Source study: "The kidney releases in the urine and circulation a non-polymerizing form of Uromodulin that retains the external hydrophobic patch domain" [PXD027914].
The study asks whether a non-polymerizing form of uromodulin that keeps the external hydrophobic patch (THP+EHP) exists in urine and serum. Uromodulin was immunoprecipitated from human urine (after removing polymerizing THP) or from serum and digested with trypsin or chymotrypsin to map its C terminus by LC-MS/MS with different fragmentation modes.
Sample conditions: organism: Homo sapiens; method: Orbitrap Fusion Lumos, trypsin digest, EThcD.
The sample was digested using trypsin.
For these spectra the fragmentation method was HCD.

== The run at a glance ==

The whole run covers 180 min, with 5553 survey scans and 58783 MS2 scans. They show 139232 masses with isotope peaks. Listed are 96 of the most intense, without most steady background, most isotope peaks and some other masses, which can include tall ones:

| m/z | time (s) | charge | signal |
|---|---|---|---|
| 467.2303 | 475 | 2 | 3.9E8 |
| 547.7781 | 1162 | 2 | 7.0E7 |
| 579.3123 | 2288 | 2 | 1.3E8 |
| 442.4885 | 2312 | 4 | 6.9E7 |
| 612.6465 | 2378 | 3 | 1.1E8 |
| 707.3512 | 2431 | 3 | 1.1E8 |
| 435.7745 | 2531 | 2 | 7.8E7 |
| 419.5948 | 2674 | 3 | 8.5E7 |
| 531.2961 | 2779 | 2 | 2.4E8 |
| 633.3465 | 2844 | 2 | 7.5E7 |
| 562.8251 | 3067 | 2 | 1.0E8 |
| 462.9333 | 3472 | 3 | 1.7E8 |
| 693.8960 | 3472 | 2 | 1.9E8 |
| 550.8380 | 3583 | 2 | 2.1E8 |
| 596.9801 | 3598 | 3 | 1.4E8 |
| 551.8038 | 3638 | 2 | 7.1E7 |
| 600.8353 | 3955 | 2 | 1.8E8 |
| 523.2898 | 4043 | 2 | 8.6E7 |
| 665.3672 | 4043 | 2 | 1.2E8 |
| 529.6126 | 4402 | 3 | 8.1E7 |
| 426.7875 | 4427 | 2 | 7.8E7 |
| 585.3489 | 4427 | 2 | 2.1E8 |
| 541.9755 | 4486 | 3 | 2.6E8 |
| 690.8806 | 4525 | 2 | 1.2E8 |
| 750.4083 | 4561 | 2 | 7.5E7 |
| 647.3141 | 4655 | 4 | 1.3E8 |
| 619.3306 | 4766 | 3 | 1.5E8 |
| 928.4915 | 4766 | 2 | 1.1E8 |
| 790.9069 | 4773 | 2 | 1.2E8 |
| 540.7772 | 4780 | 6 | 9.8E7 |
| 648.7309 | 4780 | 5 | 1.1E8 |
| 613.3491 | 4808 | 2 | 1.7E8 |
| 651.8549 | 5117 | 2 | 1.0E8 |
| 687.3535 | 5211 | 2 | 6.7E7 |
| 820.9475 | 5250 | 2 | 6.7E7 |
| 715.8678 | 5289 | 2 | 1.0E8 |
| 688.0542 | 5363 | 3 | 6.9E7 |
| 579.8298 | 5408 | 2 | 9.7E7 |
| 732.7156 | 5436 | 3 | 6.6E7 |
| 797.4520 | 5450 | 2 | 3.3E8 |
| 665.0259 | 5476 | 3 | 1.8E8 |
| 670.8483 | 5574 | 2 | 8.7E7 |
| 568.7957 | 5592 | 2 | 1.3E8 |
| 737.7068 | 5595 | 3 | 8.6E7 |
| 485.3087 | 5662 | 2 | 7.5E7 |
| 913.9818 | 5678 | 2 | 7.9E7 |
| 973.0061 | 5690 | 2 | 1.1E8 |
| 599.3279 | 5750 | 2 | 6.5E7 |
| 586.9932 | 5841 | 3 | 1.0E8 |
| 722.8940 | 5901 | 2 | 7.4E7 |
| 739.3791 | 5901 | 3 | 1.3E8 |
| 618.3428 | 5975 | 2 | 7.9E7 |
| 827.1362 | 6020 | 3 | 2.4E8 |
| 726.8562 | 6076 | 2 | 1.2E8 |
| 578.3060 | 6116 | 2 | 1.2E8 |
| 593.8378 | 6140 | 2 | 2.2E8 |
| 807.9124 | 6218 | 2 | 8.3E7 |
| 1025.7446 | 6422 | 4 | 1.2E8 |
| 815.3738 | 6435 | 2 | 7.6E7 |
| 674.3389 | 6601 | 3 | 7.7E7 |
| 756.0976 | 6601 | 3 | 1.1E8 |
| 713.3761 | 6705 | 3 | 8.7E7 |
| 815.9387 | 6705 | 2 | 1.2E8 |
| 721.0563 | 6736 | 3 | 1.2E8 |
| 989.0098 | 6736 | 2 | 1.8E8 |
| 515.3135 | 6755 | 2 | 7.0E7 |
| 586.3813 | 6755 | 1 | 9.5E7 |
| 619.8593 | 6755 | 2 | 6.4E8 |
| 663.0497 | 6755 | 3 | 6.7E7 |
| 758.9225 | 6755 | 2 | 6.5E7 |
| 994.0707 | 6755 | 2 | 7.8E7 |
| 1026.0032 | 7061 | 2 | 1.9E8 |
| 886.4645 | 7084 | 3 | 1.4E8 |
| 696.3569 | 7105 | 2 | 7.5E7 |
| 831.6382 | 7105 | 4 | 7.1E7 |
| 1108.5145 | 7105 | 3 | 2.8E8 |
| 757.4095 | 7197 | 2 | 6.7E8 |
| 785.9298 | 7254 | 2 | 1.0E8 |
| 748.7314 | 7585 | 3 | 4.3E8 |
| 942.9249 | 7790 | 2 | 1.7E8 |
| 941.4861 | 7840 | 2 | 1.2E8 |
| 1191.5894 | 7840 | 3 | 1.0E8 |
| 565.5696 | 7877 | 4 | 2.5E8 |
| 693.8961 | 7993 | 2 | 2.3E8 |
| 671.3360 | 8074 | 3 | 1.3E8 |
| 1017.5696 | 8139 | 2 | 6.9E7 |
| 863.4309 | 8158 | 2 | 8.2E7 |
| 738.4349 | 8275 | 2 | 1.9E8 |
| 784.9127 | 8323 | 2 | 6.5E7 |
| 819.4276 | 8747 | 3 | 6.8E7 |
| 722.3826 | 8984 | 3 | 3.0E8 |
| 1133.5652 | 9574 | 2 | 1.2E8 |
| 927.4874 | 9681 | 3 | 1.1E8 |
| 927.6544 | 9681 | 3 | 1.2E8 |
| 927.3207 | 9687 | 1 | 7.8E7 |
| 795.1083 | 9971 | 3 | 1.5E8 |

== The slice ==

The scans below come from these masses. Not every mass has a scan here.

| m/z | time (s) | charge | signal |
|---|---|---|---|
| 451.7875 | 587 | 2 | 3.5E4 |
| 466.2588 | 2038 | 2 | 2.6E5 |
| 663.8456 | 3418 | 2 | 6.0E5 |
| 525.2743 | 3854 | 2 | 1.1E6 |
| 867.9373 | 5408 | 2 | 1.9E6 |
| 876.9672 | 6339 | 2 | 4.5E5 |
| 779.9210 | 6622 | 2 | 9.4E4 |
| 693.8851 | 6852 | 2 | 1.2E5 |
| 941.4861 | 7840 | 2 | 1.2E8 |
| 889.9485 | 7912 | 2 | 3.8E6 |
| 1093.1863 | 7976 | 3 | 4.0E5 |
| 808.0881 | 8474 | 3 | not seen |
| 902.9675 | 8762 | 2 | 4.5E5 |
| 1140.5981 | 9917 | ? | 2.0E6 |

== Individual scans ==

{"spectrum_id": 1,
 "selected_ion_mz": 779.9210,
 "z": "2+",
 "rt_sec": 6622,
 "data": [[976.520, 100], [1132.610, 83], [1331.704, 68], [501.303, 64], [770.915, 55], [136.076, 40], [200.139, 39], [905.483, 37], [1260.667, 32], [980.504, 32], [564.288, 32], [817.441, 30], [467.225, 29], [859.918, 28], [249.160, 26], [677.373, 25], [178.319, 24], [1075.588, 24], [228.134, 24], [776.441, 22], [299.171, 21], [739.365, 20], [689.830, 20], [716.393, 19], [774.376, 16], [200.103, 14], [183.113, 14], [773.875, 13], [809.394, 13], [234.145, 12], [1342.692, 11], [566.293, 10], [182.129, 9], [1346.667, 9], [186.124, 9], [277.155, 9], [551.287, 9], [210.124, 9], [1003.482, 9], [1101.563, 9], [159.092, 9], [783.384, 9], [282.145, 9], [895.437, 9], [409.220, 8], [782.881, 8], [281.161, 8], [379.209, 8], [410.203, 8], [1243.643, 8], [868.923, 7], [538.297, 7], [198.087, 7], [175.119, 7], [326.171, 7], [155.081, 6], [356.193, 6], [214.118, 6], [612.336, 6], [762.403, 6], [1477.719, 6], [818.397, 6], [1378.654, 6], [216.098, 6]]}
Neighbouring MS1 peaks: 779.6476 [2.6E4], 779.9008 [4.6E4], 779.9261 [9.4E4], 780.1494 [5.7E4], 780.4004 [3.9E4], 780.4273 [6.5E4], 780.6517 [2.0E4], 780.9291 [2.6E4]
Peaks accounted for:
mz,ion
175.119,y1
379.209,y3
564.288,y5
677.373,y6
776.441,y7
905.483,y8
976.520,y9
1075.588,y10
538.297,y10²⁺
1132.610,y11
1260.667,y12
1331.704,y13
228.134,b2
299.171,b3
1243.643,y12-NH3
210.124,b2-H2O
281.161,b3-H2O
282.145,b3-NH3
409.220,b4-H2O
410.203,b4-NH3
467.225,b5-NH3
566.293,b6-NH3
200.139,a2
770.915,parent-H2O²⁺
200.103,int AQ
356.193,int VAQG
Proposed peptide: QVAQGVAEVLGQFGR
Posterior probability: 0.99
Runners-up: -
Likely interfering peptide: YIWEVAHHDLNVSATAQSLYTSQPGISK/4 at m/z 779.65, with y2 234.145, b2 277.155, y5 501.303, y7 716.393, y8 817.441, y9 980.504, b11 1378.654, b12 1477.719

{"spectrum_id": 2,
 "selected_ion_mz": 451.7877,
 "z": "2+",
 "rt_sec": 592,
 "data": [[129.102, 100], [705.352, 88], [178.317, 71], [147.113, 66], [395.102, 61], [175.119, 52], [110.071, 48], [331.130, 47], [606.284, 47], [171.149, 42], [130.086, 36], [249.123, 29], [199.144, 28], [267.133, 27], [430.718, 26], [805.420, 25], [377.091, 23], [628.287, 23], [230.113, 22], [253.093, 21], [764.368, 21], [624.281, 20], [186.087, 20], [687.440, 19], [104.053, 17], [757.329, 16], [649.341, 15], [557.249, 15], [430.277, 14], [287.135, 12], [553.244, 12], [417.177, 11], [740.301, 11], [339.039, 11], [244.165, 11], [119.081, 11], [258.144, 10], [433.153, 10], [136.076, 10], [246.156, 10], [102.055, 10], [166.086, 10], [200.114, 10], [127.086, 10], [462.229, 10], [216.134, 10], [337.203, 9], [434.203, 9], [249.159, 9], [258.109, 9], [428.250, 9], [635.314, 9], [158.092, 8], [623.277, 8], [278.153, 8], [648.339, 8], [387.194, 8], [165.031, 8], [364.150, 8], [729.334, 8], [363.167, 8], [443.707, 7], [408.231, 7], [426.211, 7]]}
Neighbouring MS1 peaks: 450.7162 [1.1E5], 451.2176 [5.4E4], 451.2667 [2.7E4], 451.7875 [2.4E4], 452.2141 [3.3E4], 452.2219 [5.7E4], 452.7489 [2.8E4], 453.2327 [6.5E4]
Peaks accounted for: no ion series assigned
Proposed peptide: no peptide assigned

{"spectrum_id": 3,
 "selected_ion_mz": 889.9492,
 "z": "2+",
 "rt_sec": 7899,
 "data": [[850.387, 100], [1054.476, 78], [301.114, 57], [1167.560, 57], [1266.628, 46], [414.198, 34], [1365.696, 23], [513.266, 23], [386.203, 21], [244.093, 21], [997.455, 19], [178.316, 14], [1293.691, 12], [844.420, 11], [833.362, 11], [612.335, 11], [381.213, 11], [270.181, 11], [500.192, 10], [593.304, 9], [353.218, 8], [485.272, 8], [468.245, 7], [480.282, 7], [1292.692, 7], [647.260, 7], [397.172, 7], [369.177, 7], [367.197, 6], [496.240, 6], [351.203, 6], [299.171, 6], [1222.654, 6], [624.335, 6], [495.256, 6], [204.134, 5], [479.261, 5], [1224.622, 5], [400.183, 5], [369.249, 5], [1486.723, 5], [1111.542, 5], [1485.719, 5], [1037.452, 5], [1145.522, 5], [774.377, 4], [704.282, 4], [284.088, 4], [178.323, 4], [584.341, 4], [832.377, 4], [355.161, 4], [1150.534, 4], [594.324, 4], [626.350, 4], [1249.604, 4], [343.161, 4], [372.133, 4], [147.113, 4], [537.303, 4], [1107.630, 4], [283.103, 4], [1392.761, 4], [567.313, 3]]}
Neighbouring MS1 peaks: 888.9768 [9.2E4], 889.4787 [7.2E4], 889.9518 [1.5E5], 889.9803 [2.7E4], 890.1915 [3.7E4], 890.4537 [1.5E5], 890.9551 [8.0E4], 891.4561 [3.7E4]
Peaks accounted for:
mz,ion
147.113,y1
204.134,y2
351.203,y3
479.261,y4
593.304,y5
850.387,y7
997.455,y8
1054.476,y9
1167.560,y10
1266.628,y11
1365.696,y12
244.093,b2
301.114,b3
414.198,b4
513.266,b5
612.335,b6
833.362,y7-NH3
1037.452,y9-NH3
1150.534,y10-NH3
1249.604,y11-NH3
283.103,b3-H2O
284.088,b3-NH3
397.172,b4-NH3
495.256,b5-H2O
496.240,b5-NH3
594.324,b6-H2O
386.203,a4
485.272,a5
584.341,a6
270.181,int GLV
299.171,int QGL
369.249,int GLVV
372.133,int PC(cam)N
500.192,int PC(cam)NQ
647.260,int PC(cam)NQF
704.282,int PC(cam)NQFG
Proposed peptide: DQGLVVLGFPC(cam)NQFGK
Posterior probability: 0.99
Runners-up: -

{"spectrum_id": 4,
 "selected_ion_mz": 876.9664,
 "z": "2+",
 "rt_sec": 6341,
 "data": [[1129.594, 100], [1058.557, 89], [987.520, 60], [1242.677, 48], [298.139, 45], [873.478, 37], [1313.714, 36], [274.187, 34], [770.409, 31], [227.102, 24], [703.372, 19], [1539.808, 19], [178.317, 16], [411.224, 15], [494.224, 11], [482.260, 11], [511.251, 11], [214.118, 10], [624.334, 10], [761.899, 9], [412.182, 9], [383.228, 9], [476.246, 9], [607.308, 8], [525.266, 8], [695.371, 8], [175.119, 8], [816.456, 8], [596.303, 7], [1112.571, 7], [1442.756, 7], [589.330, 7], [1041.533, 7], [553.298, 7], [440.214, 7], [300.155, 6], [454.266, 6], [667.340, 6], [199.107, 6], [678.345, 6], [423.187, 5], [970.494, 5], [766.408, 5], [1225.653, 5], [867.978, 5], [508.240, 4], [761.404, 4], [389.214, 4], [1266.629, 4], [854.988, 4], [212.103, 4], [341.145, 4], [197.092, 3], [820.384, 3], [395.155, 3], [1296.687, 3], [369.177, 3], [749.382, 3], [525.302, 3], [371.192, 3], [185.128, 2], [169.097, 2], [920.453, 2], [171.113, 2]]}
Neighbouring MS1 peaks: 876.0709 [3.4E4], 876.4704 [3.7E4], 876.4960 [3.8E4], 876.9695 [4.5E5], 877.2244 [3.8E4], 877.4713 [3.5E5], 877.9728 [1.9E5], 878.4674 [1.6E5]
Peaks accounted for:
mz,ion
175.119,y1
274.187,y2
389.214,y3
476.246,y4
589.330,y5
703.372,y6
816.456,y7
873.478,y8
987.520,y9
1058.557,y10
1129.594,y11
1242.677,y12
1313.714,y13
1442.756,y14
1539.808,y15
770.409,y15²⁺
214.118,b2
440.214,b4
511.251,b5
624.334,b6
695.371,b7
766.408,b8
970.494,y9-NH3
1041.533,y10-NH3
1112.571,y11-NH3
1225.653,y12-NH3
1296.687,y13-NH3
761.404,y15-H2O²⁺
761.899,y15-NH3²⁺
197.092,b2-NH3
423.187,b4-NH3
494.224,b5-NH3
607.308,b6-NH3
678.345,b7-NH3
749.382,b8-NH3
920.453,b10-NH3
171.113,int GL
185.128,int AL
199.107,int PE-CO
212.103,int NP
227.102,int PE
298.139,int PEA
341.145,int NPE
411.224,int PEAL
412.182,int NPEA
482.260,int PEALA
553.298,int PEALAA
Proposed peptide: VNPEALAANGLNLSDVR
Posterior probability: 0.99
Runners-up: -

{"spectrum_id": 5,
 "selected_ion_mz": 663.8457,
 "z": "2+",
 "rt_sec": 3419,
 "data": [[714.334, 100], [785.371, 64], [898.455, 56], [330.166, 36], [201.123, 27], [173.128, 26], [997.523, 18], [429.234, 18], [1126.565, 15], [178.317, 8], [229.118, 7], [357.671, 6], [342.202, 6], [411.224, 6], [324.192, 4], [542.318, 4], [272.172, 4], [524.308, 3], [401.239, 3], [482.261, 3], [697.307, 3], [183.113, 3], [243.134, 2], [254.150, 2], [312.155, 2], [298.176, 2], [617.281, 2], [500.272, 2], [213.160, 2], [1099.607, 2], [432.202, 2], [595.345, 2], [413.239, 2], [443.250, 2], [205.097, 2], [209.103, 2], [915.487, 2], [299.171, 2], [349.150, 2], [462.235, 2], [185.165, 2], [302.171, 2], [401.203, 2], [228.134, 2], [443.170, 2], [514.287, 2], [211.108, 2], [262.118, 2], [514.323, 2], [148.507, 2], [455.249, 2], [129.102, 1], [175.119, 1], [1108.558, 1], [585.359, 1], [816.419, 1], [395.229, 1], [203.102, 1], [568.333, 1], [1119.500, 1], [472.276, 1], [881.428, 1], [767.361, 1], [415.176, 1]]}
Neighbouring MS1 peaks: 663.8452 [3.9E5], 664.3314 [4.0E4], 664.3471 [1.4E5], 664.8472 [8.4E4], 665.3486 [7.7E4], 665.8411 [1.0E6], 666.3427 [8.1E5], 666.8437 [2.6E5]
Peaks accounted for:
mz,ion
175.119,y1
272.172,y2
432.202,y3
617.281,y5
714.334,y6
357.671,y6²⁺
785.371,y7
898.455,y8
997.523,y9
1126.565,y10
201.123,b2
330.166,b3
429.234,b4
542.318,b5
415.176,y3-NH3
697.307,y6-NH3
881.428,y8-NH3
1108.558,y10-H2O
183.113,b2-H2O
312.155,b3-H2O
411.224,b4-H2O
524.308,b5-H2O
595.345,b6-H2O
173.128,a2
302.171,a3
401.239,a4
514.323,a5
185.165,int VL-CO
211.108,int EV-H2O
213.160,int VL
229.118,int EV
243.134,int IE
324.192,int IEV-H2O
342.202,int IEV
413.239,int EVLA
443.170,int PNAC(cam)
Proposed peptide: SIEVLAPNAC(cam)PR
Posterior probability: 0.99
Runners-up: -

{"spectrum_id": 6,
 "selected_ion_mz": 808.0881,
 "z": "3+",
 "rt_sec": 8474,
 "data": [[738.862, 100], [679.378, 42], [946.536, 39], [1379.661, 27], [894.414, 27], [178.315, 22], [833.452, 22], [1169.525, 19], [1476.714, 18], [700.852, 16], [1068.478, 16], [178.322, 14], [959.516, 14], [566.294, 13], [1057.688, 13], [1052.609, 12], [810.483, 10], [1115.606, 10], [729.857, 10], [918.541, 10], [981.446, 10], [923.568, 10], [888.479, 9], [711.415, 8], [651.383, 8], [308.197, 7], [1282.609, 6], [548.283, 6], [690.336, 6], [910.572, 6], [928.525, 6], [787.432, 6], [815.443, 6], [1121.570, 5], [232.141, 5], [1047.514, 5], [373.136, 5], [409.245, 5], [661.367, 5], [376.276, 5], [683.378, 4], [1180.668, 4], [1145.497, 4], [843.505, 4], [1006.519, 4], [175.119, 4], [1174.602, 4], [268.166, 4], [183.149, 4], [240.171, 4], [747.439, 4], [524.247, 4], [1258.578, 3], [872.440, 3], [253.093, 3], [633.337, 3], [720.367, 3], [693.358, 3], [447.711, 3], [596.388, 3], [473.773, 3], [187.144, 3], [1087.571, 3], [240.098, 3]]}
Peaks accounted for:
mz,ion
175.119,y1
232.141,y2
524.247,y4
894.414,y7
447.711,y7²⁺
981.446,y8
1068.478,y9
1169.525,y10
1282.609,y11
1379.661,y12
690.336,y12²⁺
1476.714,y13
738.862,y13²⁺
872.440,y16²⁺
253.093,b2
566.294,b5
679.378,b6
833.452,b8
946.536,b9
473.773,b9²⁺
729.857,y13-H2O²⁺
548.283,b5-H2O
661.367,b6-H2O
815.443,b8-H2O
928.525,b9-H2O
651.383,a6
918.541,a9
268.166,int LPG
308.197,int LPP
409.245,int PPLT
Proposed peptide: HDLSLLPGLPPLTSSPC(cam)LYEGR
Posterior probability: 0.99
Runners-up: -

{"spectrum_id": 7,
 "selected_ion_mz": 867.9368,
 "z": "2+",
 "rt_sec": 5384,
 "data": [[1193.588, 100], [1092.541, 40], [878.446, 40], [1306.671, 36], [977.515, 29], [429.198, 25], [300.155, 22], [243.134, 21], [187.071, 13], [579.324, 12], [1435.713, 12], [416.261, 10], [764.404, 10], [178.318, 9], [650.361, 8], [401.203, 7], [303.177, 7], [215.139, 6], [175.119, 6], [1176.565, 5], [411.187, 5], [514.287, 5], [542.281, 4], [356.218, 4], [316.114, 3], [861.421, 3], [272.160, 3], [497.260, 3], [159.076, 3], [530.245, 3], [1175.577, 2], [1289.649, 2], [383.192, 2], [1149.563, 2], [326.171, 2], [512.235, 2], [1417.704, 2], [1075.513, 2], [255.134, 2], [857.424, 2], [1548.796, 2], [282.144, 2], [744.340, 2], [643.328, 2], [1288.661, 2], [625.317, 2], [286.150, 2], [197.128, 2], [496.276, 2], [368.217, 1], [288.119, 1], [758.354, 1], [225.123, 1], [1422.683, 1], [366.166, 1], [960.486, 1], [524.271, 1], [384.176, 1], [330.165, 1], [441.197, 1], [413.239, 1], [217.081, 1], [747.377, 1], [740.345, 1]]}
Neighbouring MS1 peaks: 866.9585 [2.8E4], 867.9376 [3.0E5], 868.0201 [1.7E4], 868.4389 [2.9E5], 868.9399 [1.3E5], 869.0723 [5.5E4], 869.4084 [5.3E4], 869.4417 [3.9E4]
Peaks accounted for:
mz,ion
175.119,y1
303.177,y2
416.261,y3
579.324,y4
650.361,y5
764.404,y6
878.446,y7
977.515,y8
1092.541,y9
1193.588,y10
1306.671,y11
1435.713,y12
1548.796,y13
187.071,b2
300.155,b3
429.198,b4
542.281,b5
643.328,b6
758.354,b7
857.424,b8
286.150,y2-NH3
747.377,y6-NH3
861.421,y7-NH3
960.486,y8-NH3
1075.513,y9-NH3
1175.577,y10-H2O
1176.565,y10-NH3
1288.661,y11-H2O
1289.649,y11-NH3
1417.704,y12-H2O
282.144,b3-H2O
411.187,b4-H2O
524.271,b5-H2O
625.317,b6-H2O
740.345,b7-H2O
159.076,a2
272.160,a3
401.203,a4
514.287,a5
197.128,int IT-H2O
215.139,int IT
217.081,int TD
225.123,int EL-H2O
243.134,int EL
330.165,int ITD
356.218,int LEI
Proposed peptide: GELEITDVNNAYLQR
Posterior probability: 0.99
Runners-up: -

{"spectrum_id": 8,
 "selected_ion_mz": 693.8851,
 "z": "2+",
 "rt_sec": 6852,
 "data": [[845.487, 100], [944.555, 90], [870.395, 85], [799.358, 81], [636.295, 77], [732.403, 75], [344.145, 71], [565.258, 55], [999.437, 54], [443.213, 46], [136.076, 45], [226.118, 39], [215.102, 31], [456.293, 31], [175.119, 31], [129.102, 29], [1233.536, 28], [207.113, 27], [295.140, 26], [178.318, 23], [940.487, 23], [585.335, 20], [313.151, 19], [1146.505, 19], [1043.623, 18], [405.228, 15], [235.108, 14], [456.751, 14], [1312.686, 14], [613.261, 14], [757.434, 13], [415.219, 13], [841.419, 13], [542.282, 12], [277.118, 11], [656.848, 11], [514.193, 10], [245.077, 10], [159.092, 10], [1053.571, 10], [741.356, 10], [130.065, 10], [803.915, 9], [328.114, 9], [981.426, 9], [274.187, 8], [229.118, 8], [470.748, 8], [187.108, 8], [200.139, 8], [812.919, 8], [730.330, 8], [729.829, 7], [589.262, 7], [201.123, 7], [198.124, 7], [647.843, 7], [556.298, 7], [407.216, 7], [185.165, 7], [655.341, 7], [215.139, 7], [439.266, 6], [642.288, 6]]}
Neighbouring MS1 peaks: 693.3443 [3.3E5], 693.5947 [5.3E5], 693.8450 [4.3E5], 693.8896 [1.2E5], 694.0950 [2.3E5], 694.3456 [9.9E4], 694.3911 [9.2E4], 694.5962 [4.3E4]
Peaks accounted for:
mz,ion
175.119,y1
456.293,y4
585.335,y5
732.403,y6
845.487,y7
944.555,y8
1043.623,y9
215.102,b2
344.145,b3
443.213,b4
542.282,b5
439.266,y4-NH3
187.108,a2
415.219,a4
Proposed peptide: VDEVVIFEPLAR
Posterior probability: 0.99
Runners-up: -
Likely interfering peptide: AKKPDDWVITGTPQSFEAYAC(cam)MVR/4 at m/z 693.34, with b2 200.139, y2 274.187, y3 405.228, y4 565.258, y5 636.295, b6 655.341, y6 799.358, b7 841.419, y7 870.395, b8 940.487, y8 999.437, b9 1053.571, y9 1146.505, y10 1233.536, b12 1312.686

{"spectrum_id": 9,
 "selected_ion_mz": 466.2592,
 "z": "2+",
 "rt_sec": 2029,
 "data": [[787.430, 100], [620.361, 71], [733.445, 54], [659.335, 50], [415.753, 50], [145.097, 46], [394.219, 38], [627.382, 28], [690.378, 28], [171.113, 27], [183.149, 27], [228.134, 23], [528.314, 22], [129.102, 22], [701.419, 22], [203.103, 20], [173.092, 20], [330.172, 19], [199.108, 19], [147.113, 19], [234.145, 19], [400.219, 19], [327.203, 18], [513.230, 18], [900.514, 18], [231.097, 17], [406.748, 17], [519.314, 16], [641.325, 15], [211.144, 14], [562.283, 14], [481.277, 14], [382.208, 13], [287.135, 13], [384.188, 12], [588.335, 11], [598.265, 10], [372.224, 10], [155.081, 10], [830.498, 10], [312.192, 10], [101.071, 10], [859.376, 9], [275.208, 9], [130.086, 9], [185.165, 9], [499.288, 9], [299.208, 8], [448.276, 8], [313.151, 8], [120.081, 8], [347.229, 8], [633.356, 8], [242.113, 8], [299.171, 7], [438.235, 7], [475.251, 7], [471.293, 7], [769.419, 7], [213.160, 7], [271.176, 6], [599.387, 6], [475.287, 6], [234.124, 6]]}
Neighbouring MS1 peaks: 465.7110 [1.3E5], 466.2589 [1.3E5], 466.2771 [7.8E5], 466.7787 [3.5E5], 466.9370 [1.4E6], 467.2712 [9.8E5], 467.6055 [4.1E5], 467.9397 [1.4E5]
Peaks accounted for:
mz,ion
147.113,y1
475.251,y5
588.335,y6
701.419,y7
231.097,b2
129.102,y1-H2O
130.086,y1-NH3
271.176,y3-H2O
203.103,a2
Proposed peptide: TELLDAAAK
Posterior probability: 0.90
Runners-up: -

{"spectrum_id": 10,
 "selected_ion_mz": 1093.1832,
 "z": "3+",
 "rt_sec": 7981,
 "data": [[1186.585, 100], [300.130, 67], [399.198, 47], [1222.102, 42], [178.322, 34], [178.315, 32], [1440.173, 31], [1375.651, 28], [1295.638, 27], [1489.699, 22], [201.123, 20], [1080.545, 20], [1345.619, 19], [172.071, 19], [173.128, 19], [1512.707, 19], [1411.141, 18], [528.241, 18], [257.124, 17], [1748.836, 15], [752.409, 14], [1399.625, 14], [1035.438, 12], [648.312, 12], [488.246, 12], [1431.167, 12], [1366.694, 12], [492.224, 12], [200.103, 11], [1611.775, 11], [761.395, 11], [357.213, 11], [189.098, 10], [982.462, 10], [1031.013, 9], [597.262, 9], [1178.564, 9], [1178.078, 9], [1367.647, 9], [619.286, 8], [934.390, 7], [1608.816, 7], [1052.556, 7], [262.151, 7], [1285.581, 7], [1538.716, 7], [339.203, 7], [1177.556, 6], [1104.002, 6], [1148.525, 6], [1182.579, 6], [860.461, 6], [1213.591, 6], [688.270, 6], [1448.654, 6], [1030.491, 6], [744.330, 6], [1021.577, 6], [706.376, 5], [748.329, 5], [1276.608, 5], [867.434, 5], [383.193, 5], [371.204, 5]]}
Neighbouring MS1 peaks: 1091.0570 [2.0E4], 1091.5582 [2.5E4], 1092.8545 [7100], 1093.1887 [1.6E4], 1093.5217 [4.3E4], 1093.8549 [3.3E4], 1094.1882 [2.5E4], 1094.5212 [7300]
Peaks accounted for:
mz,ion
262.151,y2
488.246,y4
619.286,y5
748.329,y6
934.390,y8
1035.438,y9
1148.525,y10
1285.581,y11
1399.625,y12
1512.707,y13
1611.775,y14
1748.836,y15
1031.013,y18²⁺
1080.545,y19²⁺
1186.585,y21²⁺
1222.102,y22²⁺
1295.638,y23²⁺
1375.651,y24²⁺
1440.173,y25²⁺
1489.699,y26²⁺
172.071,b2
300.130,b3
399.198,b4
528.241,b5
688.270,b6
1178.078,y21-NH3²⁺
1213.591,y22-NH3²⁺
1431.167,y25-H2O²⁺
371.204,a4
200.103,int AQ
383.193,int APDV
Proposed peptide: (carb)-GAQVEC(cam)FAPDVAQLHVINHLTGEEMPESR
Posterior probability: 0.90
Runners-up: -

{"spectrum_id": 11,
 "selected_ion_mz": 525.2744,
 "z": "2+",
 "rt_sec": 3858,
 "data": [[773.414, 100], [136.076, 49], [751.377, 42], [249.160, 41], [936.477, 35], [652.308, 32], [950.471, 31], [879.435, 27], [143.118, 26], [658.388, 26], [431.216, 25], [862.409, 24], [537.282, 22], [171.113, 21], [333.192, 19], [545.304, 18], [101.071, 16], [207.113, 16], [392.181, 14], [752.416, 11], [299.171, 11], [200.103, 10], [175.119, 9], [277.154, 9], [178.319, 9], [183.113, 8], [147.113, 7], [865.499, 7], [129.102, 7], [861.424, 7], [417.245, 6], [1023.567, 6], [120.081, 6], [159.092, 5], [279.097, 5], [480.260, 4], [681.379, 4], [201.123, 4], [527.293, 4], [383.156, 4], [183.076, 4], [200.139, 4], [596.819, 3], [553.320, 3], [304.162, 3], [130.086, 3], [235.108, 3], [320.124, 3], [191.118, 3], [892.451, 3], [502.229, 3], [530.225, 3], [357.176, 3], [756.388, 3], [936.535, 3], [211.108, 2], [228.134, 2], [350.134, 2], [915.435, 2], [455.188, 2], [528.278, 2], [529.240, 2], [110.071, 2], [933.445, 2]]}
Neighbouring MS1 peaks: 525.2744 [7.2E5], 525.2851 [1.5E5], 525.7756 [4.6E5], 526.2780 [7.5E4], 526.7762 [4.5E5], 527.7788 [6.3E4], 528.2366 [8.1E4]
Peaks accounted for:
mz,ion
147.113,y1
333.192,y2
480.260,y3
537.282,y4
652.308,y5
751.377,y6
879.435,y7
950.471,y8
171.113,b2
299.171,b3
129.102,y1-H2O
130.086,y1-NH3
861.424,y7-H2O
862.409,y7-NH3
431.216,y7-H2O²⁺
933.445,y8-NH3
143.118,a2
320.124,int DGF
101.071,Imm-Q
120.081,Imm-F
159.092,Imm-W
Proposed peptide: VAQVDGFWK
Posterior probability: 0.99
Runners-up: -
Likely interfering peptide: LYDIQLER/2 at m/z 525.28, with y1 175.119, b2 277.154, y2 304.162, b3 392.181, y3 417.245, y4 545.304, y5 658.388, y6 773.414, y7 936.477

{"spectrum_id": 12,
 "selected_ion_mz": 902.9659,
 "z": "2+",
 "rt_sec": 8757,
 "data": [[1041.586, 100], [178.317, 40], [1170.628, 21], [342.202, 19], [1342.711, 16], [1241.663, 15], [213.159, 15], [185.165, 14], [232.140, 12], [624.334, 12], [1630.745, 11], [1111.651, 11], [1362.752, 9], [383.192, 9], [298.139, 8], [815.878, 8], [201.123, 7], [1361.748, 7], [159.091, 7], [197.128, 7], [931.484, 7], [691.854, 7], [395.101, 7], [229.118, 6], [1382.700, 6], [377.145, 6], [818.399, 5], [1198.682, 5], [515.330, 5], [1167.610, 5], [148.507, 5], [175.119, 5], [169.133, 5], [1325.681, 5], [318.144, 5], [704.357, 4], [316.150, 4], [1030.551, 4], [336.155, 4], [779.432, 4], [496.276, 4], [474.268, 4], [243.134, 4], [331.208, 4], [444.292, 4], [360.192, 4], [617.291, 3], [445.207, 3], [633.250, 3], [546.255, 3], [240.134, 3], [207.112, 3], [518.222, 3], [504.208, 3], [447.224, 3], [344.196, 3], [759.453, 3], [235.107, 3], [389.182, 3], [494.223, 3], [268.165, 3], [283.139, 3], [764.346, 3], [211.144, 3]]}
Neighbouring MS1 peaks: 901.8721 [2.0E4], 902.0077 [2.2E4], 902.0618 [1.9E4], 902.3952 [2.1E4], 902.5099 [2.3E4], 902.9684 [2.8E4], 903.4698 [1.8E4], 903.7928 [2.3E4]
Peaks accounted for:
mz,ion
175.119,y1
232.140,y2
331.208,y3
444.292,y4
515.330,y5
759.453,y7
1041.586,y10
1170.628,y11
1241.663,y12
1342.711,y13
229.118,b2
316.150,b3
764.346,b7
1325.681,y13-NH3
298.139,b3-H2O
445.207,b4-H2O
546.255,b5-H2O
617.291,b6-H2O
201.123,a2
185.165,int LV-CO
207.112,int SF-CO
213.159,int LV
235.107,int SF
283.139,int PGQ
318.144,int SFT-H2O
336.155,int SFT
Proposed peptide: DISFTAEPGQMIALVGR
Posterior probability: 0.99
Runners-up: -

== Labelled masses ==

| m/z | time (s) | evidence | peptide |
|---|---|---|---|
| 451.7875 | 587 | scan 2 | unassigned |
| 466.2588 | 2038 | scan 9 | TELLDAAAK |
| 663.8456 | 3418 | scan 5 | SIEVLAPNAC(cam)PR |
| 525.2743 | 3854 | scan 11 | VAQVDGFWK |
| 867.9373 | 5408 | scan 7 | GELEITDVNNAYLQR |
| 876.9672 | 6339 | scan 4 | VNPEALAANGLNLSDVR |
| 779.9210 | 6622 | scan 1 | QVAQGVAEVLGQFGR |
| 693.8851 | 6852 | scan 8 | VDEVVIFEPLAR |
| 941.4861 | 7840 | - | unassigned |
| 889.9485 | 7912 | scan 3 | DQGLVVLGFPC(cam)NQFGK |
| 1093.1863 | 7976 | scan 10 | (carb)-GAQVEC(cam)FAPDVAQLHVINHLTGEEMPESR |
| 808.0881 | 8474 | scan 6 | HDLSLLPGLPPLTSSPC(cam)LYEGR |
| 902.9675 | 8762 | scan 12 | DISFTAEPGQMIALVGR |
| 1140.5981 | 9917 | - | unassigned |